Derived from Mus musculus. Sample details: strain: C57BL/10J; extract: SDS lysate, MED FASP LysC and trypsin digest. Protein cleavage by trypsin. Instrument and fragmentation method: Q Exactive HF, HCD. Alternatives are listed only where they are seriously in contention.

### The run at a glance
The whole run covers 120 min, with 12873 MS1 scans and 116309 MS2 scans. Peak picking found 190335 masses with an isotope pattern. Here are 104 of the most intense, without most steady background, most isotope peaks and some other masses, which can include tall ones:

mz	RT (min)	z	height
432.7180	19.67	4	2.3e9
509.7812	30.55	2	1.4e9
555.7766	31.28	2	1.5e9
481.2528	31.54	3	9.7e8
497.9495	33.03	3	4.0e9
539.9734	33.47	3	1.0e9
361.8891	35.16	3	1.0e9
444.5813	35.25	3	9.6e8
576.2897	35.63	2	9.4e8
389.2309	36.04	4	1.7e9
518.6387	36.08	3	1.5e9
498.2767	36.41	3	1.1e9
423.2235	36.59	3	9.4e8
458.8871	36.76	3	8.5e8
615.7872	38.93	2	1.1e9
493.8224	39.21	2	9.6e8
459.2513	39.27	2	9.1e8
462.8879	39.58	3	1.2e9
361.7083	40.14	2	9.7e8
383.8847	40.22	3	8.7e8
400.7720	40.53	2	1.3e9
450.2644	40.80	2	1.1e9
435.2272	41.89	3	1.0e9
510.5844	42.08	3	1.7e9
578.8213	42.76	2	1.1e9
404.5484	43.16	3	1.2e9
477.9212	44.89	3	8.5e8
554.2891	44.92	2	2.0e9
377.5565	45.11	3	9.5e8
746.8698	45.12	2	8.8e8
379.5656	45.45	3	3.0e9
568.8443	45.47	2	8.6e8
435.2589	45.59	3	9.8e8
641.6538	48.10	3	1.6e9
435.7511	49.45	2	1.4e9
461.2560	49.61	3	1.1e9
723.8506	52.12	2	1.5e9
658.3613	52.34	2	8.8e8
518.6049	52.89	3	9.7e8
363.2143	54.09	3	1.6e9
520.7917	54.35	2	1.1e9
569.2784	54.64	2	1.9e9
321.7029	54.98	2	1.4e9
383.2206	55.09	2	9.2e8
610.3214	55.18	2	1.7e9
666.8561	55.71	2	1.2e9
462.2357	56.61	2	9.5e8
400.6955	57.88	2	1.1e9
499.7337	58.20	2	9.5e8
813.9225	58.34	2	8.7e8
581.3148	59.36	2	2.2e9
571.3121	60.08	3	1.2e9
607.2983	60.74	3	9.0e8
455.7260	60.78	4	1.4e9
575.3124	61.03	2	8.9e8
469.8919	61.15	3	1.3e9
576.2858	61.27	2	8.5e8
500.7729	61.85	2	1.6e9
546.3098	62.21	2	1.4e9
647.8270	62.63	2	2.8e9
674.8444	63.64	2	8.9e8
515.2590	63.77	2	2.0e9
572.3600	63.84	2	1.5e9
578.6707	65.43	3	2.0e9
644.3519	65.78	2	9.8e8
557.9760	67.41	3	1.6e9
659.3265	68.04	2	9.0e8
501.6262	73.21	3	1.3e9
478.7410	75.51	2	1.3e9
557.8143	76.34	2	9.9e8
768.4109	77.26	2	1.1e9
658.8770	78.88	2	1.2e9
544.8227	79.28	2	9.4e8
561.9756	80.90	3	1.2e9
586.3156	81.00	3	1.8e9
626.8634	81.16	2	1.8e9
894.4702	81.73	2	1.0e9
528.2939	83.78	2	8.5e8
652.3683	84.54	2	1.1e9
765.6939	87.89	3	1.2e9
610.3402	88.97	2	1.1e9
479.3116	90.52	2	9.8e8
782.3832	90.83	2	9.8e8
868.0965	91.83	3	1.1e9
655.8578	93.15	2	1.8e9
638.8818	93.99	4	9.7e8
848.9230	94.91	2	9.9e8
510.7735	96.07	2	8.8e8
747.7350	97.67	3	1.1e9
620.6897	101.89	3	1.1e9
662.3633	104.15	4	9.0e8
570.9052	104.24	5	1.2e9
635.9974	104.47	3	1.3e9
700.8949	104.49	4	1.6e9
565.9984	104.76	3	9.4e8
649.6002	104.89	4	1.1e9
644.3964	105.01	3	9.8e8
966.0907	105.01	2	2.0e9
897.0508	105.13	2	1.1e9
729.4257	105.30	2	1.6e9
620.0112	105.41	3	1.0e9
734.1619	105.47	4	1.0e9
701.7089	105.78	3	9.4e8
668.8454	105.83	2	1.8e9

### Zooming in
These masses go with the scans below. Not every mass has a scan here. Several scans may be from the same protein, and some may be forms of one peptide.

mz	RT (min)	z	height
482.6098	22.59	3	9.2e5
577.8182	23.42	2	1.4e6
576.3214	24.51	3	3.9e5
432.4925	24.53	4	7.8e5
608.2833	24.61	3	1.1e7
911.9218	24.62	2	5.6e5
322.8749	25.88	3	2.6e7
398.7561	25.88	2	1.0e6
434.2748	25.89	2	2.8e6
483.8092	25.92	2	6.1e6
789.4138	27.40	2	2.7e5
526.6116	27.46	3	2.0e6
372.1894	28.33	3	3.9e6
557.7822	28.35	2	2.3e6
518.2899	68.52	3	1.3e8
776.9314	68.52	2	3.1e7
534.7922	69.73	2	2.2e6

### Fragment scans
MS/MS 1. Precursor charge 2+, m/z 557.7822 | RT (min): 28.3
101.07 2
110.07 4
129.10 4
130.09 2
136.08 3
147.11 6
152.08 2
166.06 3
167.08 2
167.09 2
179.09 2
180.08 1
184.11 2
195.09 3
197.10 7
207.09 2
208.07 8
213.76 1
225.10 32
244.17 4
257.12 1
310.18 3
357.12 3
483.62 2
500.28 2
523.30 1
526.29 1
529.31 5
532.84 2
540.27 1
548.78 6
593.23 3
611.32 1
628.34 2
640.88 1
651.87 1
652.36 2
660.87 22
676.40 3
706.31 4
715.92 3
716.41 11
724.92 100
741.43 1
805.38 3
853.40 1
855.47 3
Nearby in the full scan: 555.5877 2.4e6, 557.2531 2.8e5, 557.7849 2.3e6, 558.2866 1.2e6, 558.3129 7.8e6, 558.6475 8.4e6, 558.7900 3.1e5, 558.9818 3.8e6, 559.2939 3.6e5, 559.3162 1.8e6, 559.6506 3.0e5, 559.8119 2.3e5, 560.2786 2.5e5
Assignment: TD(-18.01)HGAEIVYK
Confidence: 20%
Other possibilities: T(-18.01)DHGAEIVYK, probability 10%; TDHGAE(-18.01)IVYK, probability 5%
The doubt is over which residue is modified.
Interpreted peaks under the best match: Imm-H at 110.07, y1-H2O at 129.10, y1-NH3 at 130.09, Imm-Y at 136.08, y1 at 147.11, y2 at 310.18, b6 at 593.23, b7 at 706.31, b8 at 805.38

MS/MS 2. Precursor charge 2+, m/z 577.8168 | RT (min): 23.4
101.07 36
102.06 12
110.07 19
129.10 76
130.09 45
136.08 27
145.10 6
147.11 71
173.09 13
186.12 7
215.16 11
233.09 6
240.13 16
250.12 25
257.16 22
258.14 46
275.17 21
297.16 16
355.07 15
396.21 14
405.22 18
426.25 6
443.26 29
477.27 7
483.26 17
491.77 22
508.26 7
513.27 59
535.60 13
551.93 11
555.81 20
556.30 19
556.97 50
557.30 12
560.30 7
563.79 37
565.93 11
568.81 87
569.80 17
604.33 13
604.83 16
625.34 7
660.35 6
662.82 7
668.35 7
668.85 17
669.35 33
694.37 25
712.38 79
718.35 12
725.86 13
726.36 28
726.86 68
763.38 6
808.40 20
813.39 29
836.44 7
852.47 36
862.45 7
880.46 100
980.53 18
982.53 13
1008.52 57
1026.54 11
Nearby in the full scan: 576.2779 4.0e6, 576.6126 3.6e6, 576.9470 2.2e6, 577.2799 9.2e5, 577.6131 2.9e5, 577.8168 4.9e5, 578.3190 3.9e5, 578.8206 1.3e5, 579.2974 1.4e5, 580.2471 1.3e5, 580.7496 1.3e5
Assignment: ATPRGAASPAQK
Confidence: 99%
Interpreted peaks: Imm-Q at 101.07, y1-H2O at 129.10, y1-NH3 at 130.09, a2 at 145.10, y1 at 147.11, b2 at 173.09, y2-H2O at 257.16, y2-NH3 at 258.14, y2 at 275.17, int. PAQ at 297.16, b9-H2O++ at 396.21, b9++ at 405.22, b4 at 426.25, y4 at 443.26, b5 at 483.26, y10++ at 491.77, y5-NH3 at 513.27, prec-H2O++ at 568.81, b7 at 625.34, b8-H2O at 694.37, b8 at 712.38, a10 at 852.47, b10-H2O at 862.45, b10 at 880.46, a11 at 980.53, b11 at 1008.52

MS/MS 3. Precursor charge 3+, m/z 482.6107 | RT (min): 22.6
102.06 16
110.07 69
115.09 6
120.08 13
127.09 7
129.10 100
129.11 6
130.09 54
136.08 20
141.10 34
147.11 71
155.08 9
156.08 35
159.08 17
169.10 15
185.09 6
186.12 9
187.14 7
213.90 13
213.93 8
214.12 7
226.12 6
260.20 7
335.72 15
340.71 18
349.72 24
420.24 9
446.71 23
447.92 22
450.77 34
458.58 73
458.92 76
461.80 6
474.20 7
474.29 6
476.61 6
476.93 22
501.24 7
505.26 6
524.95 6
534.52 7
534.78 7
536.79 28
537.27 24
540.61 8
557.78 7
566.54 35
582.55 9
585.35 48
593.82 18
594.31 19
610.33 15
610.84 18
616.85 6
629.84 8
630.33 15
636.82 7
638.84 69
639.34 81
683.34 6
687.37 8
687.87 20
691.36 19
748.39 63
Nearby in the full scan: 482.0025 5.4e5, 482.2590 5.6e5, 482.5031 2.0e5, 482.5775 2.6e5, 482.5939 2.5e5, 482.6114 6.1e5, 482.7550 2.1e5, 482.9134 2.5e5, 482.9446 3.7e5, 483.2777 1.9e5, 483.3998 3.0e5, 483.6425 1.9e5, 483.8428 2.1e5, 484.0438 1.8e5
Assignment: NVRSKIGSTENLK
Confidence: 99%
Interpreted peaks: Imm-E at 102.06, y1-H2O at 129.10, Imm-R at 129.11, y1-NH3 at 130.09, y1 at 147.11, a2 at 186.12, b2 at 214.12, y2 at 260.20, b6-H2O++ at 340.71, b6++ at 349.72, prec-H2O+++ at 476.61, prec-NH3+++ at 476.93, b10++ at 536.79, b5 at 585.35, b11++ at 593.82, b11++ iso1 at 594.31, y11++ at 616.85, y6 at 691.36, y7 at 748.39

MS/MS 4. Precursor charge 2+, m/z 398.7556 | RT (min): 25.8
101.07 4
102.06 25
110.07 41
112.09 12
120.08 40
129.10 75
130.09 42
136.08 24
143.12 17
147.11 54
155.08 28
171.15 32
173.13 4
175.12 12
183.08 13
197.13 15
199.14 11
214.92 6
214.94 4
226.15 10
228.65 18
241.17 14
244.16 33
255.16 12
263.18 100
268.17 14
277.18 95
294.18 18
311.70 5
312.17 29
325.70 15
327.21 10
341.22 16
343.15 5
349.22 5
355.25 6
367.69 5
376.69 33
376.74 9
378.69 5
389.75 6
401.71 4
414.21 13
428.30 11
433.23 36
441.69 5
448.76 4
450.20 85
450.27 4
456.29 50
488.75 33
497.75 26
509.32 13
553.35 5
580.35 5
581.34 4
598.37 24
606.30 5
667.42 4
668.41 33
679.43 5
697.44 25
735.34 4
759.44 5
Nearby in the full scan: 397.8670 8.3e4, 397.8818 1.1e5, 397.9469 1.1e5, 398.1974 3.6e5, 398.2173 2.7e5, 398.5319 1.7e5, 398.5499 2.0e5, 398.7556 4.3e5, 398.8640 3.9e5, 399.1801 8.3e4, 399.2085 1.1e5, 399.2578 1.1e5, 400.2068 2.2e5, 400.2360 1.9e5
Assignment: VVRTPPK
Confidence: 98%
Interpreted peaks: Imm-R-NH3 at 112.09, y1-H2O at 129.10, y1-NH3 at 130.09, y1 at 147.11, a2 at 171.15, b2 at 199.14, y2-H2O at 226.15, b4++ at 228.65, y2 at 244.16, b5-H2O++ at 268.17, b5++ at 277.18, b6++ at 325.70, y3 at 341.22, y6++ at 349.22, b3 at 355.25, prec-H2O++ at 389.75, a4 at 428.30, b4 at 456.29, b5 at 553.35, y5-H2O at 580.35, y5-NH3 at 581.34, y5 at 598.37, y6-H2O at 679.43, y6 at 697.44

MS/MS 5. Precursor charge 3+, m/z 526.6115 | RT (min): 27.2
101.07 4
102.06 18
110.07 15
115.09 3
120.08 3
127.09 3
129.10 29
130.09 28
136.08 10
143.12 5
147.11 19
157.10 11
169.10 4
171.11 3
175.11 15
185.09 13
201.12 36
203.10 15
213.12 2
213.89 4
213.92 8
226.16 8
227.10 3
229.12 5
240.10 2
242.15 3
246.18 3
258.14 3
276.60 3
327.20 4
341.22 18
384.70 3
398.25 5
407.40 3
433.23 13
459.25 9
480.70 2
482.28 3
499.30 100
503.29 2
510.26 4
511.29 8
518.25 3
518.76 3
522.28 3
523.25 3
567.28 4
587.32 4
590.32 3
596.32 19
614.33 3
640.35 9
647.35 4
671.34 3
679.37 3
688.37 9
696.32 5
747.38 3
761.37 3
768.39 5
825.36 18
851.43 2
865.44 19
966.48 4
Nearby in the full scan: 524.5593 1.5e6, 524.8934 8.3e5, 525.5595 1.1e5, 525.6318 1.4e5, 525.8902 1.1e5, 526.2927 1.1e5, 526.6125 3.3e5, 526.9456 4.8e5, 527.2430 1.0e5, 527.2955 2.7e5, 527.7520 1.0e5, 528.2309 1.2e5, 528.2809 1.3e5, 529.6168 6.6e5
Assignment: TTPSPKTPPGSGEPPK
Confidence: 99%
Interpreted peaks: Imm-E at 102.06, y1-H2O at 129.10, y1-NH3 at 130.09, y1 at 147.11, y3++ at 171.11, a2 at 175.11, b2-H2O at 185.09, b2 at 203.10, y2-H2O at 226.16, int. PKT at 327.20, y3 at 341.22, y8++ at 384.70, y9++ at 433.23, y14+++ at 459.25, y5-NH3 at 510.26, int. PSPKT at 511.29, y12-H2O++ at 587.32, y12++ at 596.32, y7 at 671.34, y14-H2O++ at 679.37, y14++ at 688.37, y8 at 768.39, y9 at 865.44, y10 at 966.48

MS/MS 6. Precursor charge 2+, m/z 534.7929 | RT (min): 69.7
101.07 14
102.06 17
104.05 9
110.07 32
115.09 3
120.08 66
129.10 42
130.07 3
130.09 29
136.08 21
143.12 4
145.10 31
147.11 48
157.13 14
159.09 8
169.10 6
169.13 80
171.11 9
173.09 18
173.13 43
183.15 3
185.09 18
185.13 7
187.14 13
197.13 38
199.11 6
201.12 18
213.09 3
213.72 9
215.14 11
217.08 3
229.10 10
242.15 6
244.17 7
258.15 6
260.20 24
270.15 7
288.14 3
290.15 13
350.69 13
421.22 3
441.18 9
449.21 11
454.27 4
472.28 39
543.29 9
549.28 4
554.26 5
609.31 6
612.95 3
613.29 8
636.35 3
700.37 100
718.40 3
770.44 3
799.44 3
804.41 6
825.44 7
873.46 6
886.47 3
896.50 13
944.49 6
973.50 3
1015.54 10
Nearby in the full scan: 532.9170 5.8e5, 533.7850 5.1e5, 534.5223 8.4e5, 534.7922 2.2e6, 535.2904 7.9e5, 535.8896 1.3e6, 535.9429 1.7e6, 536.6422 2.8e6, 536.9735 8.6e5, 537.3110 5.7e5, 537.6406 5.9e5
Assignment: TAPVPMPDLK
Confidence: 99%
Interpreted peaks: Imm-M at 104.05, y1-H2O at 129.10, y1-NH3 at 130.09, a2 at 145.10, y1 at 147.11, b2 at 173.09, a3 at 242.15, y2 at 260.20, b3 at 270.15, y6++ at 350.69, int. PMPD at 441.18, y4-H2O at 454.27, y4 at 472.28, int. PMPDL at 554.26, y6 at 700.37, y7 at 799.44, y8 at 896.50

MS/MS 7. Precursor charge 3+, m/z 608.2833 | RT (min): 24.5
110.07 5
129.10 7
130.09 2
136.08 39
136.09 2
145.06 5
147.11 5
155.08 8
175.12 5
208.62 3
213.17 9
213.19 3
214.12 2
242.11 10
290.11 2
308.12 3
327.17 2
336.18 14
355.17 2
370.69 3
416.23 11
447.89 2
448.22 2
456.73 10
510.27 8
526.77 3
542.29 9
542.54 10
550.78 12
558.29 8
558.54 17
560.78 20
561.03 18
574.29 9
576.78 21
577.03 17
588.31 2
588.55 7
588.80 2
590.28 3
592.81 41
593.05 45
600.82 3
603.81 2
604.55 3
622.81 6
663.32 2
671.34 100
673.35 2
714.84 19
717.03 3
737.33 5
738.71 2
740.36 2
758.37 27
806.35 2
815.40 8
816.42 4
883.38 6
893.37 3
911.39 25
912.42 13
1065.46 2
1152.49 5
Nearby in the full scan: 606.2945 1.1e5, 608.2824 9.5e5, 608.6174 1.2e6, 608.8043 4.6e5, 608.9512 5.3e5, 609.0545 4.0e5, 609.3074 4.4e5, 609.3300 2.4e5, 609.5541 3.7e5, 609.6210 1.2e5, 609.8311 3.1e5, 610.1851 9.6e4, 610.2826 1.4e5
Assignment: SGERSGYSSPGSPGTPGSR
Confidence: 99%
Interpreted peaks: Imm-Y at 136.08, b2 at 145.06, int. PG at 155.08, y1 at 175.12, y4++ at 208.62, int. SPG at 242.11, int. SGY-H2O at 290.11, int. SGY at 308.12, y7-H2O++ at 327.17, y7++ at 336.18, y8-H2O++ at 370.69, y4 at 416.23, y10-NH3++ at 448.22, y10++ at 456.73, y6 at 574.29, y7 at 671.34, b7 at 737.33, y8-H2O at 740.36, y8 at 758.37, b8-H2O at 806.35, y9 at 815.40, b9-H2O at 893.37, b9 at 911.39, b11 at 1065.46, b12 at 1152.49

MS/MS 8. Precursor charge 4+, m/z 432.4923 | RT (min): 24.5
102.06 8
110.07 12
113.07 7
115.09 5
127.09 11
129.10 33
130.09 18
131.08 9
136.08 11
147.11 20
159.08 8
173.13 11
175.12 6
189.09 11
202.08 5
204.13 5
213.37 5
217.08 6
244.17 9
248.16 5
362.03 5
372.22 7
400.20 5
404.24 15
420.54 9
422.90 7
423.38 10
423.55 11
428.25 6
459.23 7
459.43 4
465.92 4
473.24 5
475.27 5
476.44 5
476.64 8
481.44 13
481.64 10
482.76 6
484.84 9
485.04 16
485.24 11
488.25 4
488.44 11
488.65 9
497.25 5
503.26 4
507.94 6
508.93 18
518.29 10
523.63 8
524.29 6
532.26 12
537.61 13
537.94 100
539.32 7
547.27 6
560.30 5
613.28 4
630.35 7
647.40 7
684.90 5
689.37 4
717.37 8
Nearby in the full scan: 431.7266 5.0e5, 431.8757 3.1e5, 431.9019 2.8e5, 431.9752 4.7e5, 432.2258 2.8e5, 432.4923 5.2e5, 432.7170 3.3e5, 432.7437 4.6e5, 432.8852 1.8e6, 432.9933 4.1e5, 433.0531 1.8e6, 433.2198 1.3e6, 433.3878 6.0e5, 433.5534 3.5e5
Assignment: GTSNATRIPAKTTPSPK
Confidence: 90%
Interpreted peaks: y1-H2O at 129.10, y1-NH3 at 130.09, a2 at 131.08, y1 at 147.11, b2 at 159.08, y2 at 244.17, y4 at 428.25, y15+++ at 523.63, y6 at 630.35

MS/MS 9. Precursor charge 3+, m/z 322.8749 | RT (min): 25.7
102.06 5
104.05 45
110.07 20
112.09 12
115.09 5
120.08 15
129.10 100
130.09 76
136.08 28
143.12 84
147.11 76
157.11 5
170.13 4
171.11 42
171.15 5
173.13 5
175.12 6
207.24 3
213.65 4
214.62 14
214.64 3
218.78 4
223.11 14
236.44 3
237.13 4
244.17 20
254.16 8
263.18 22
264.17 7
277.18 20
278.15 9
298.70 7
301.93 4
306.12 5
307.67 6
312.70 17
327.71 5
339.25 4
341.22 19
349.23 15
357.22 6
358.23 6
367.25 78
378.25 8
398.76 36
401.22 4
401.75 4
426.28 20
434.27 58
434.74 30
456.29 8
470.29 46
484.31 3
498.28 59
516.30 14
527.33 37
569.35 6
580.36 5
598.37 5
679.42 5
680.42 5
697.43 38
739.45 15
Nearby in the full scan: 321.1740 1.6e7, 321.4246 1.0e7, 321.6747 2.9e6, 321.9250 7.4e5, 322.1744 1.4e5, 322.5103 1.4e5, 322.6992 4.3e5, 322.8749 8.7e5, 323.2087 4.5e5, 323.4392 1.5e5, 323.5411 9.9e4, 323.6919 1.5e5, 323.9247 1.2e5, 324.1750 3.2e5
Relative to scan 4, the neutral mass is about 170.11 Da heavier. The two peak together, so the shorter may have broken off the longer in the ion source. The peaks in common include that scan's y1, y2, y3, y5, y6 and y6++.
Assignment: VAVVRTPPK
Confidence: 99%
Interpreted peaks: Imm-R-NH3 at 112.09, y1-H2O at 129.10, y1-NH3 at 130.09, a2 at 143.12, y1 at 147.11, b2 at 171.11, y2 at 244.17, b5++ at 263.18, y3 at 341.22, y6++ at 349.23, y7++ at 398.76, b8-H2O++ at 401.75, int. AVVR at 426.28, y8++ at 434.27, int. VVRT at 456.29, y5-H2O at 580.36, y5 at 598.37, y6-H2O at 679.42, y6-NH3 at 680.42, y6 at 697.43

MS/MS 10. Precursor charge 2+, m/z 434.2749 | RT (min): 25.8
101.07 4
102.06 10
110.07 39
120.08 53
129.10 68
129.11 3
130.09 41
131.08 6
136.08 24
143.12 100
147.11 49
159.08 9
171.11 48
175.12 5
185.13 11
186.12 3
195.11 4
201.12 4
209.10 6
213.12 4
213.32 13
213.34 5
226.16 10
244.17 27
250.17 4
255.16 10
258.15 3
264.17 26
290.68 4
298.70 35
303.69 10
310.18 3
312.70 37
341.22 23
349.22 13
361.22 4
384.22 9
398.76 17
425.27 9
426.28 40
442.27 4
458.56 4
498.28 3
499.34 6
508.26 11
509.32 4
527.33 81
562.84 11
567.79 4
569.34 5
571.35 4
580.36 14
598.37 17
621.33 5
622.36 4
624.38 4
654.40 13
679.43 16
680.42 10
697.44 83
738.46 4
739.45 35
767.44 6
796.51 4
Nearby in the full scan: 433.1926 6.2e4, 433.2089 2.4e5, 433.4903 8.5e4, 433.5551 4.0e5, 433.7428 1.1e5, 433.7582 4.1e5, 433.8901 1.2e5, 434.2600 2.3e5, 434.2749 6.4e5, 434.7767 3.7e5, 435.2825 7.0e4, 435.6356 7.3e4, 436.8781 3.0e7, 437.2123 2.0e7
Relative to scan 4, this peptide measures about 71.04 Da heavier. The two peak together, so the shorter may have broken off the longer in the ion source. The peaks in common include that scan's y1, y2, y3, y5, y6 and y6++. Shifted by that mass, divided by the ion's charge: that scan's b3 to 426.28 (b4 here), b4 to 527.33 (b5 here), b4++ to 264.17 (b5++ here), b5 to 624.38 (b6 here), b5++ to 312.70 (b6++ here).
Assignment: AVVRTPPK
Confidence: 99%
Interpreted peaks: y1-H2O at 129.10, Imm-R at 129.11, y1-NH3 at 130.09, a2 at 143.12, y1 at 147.11, b2 at 171.11, int. PP at 195.11, y4-NH3++ at 213.12, y2-H2O at 226.16, y2 at 244.17, b5-H2O++ at 255.16, b5++ at 264.17, y5-H2O++ at 290.68, b6-H2O++ at 303.69, b6++ at 312.70, y3 at 341.22, y6++ at 349.22, b7++ at 361.22, y7++ at 398.76, prec-H2O++ at 425.27, b4 at 426.28, y4 at 442.27, b5-H2O at 509.32, b5 at 527.33, y5-H2O at 580.36, y5 at 598.37, b6 at 624.38, y6-H2O at 679.43, y6 at 697.44, y7 at 796.51

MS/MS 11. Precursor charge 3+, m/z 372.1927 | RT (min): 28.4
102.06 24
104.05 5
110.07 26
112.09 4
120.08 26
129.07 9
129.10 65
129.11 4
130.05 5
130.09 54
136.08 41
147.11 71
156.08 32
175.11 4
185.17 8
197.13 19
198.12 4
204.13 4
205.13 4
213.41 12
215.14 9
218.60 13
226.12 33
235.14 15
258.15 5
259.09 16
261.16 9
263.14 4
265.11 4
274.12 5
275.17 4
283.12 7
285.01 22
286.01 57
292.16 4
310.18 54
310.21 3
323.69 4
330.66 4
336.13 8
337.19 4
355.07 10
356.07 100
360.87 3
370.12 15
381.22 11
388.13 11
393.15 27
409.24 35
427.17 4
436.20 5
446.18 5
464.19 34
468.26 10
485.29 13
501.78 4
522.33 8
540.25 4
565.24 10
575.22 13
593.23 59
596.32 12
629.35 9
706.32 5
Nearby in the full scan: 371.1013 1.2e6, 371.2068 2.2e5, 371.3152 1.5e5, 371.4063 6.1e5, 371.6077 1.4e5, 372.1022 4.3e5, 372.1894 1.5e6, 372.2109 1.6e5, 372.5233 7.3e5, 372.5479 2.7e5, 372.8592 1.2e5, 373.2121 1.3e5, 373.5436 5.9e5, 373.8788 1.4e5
Assignment: TD(-18.01)HGAEIVYK
Confidence: 60%
Other possibilities: T(-18.01)DHGAEIVYK, probability 30%
The doubt is over which residue is modified.
Interpreted peaks under the best match: Imm-E at 102.06, Imm-H at 110.07, y1-H2O at 129.10, y1-NH3 at 130.09, Imm-Y at 136.08, y1 at 147.11, y3++ at 205.13, y2-H2O at 292.16, y2 at 310.18, b3 at 336.13, b4 at 393.15, y3 at 409.24, a5 at 436.20, b5-H2O at 446.18, b5 at 464.19, y4 at 522.33, a6 at 565.24, b6-H2O at 575.22, b6 at 593.23, b7 at 706.32

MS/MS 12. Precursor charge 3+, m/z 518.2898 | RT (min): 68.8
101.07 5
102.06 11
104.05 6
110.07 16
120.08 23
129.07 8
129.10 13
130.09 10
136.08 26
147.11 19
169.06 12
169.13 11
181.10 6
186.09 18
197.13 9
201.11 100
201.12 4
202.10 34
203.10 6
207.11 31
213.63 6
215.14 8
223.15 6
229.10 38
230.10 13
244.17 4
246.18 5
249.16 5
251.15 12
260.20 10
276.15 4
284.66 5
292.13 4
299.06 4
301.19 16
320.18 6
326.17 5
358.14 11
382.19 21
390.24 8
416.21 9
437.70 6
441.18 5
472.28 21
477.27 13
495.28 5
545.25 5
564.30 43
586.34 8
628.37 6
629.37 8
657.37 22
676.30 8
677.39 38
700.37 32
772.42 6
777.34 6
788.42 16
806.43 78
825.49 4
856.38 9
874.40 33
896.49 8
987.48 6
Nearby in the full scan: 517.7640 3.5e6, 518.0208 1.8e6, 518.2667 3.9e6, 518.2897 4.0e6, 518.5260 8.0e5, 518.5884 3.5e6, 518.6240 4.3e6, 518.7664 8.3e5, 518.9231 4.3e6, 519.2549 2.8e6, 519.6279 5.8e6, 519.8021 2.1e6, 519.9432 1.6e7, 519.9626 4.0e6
Compared with scan 6, the neutral mass is about 484.28 Da heavier. The peaks in common include that scan's y1, y2, y4, y6 and y8. Shifted by that mass: scan 6's b2 to 657.37 (b6 here).
Assignment: SRLQTAPVPMPDLK
Confidence: 90%
Interpreted peaks: Imm-Q at 101.07, Imm-M at 104.05, y1-H2O at 129.10, y1-NH3 at 130.09, y1 at 147.11, y2 at 260.20, b5-H2O++ at 284.66, b6-H2O++ at 320.18, y4 at 472.28, b5 at 586.34, a6 at 629.37, b6 at 657.37, y6 at 700.37, y8 at 896.49

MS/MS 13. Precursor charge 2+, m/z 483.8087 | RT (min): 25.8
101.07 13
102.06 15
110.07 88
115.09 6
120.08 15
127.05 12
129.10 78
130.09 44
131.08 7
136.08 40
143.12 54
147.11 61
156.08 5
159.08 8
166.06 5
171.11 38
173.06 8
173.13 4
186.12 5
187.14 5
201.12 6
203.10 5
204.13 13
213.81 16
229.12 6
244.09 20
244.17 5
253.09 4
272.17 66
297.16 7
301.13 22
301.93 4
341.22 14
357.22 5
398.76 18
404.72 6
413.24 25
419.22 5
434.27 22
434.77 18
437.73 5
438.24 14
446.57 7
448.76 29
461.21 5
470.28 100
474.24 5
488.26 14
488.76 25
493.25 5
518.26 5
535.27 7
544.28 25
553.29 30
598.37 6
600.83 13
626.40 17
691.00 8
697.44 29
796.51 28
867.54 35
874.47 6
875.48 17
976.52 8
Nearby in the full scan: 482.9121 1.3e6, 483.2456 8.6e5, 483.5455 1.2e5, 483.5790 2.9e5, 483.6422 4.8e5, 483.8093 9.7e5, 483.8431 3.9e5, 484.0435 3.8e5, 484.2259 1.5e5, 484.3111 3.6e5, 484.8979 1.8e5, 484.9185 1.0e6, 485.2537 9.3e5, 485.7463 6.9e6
Same neutral mass as scan 9, at another charge and at about the same time. Recurring here: that scan's b2, y1, y2, y3, y5, y6, y7++ and y8++.
Assignment: VAVVRTPPK
Confidence: 99%
Interpreted peaks: y1-H2O at 129.10, y1-NH3 at 130.09, a2 at 143.12, y1 at 147.11, b2 at 171.11, y2 at 244.17, y3 at 341.22, y7++ at 398.76, y8++ at 434.27, y5 at 598.37, b6 at 626.40, y6 at 697.44, y7 at 796.51, y8 at 867.54

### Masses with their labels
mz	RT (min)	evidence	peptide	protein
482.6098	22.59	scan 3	NVRSKIGSTENLK	Mapt
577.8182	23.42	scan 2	ATPRGAASPAQK	Mapt
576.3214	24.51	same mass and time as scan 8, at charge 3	GTSNATRIPAKTTPSPK	Mapt
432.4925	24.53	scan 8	GTSNATRIPAKTTPSPK	Mapt
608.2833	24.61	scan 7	SGERSGYSSPGSPGTPGSR	Mapt
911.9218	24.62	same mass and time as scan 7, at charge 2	SGERSGYSSPGSPGTPGSR	Mapt
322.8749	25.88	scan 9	VAVVRTPPK	Mapt
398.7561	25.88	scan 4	VVRTPPK	Mapt
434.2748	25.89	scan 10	AVVRTPPK	Mapt
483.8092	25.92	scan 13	VAVVRTPPK	Mapt
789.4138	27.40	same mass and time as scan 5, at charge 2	TTPSPKTPPGSGEPPK	Mapt
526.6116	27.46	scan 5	TTPSPKTPPGSGEPPK	Mapt
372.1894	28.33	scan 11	TD(-18.01)HGAEIVYK (site uncertain)	Mapt
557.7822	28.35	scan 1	TD(-18.01)HGAEIVYK (only a guess)	Mapt, if the peptide is right
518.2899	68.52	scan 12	SRLQTAPVPMPDLK	Mapt
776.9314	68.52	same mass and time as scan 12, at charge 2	SRLQTAPVPMPDLK	Mapt
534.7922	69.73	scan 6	TAPVPMPDLK	Mapt

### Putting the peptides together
- Scans 2, 3, 4, 5, 6, 7, 8, 9, 10, 11, 12 and 13: 11 peptides of Microtubule-associated protein tau (Mapt, P10637). These scans cover residues 444-501, 518-526, 533-559 and 678-687 of its 733 residues. Scan 1 may belong here too.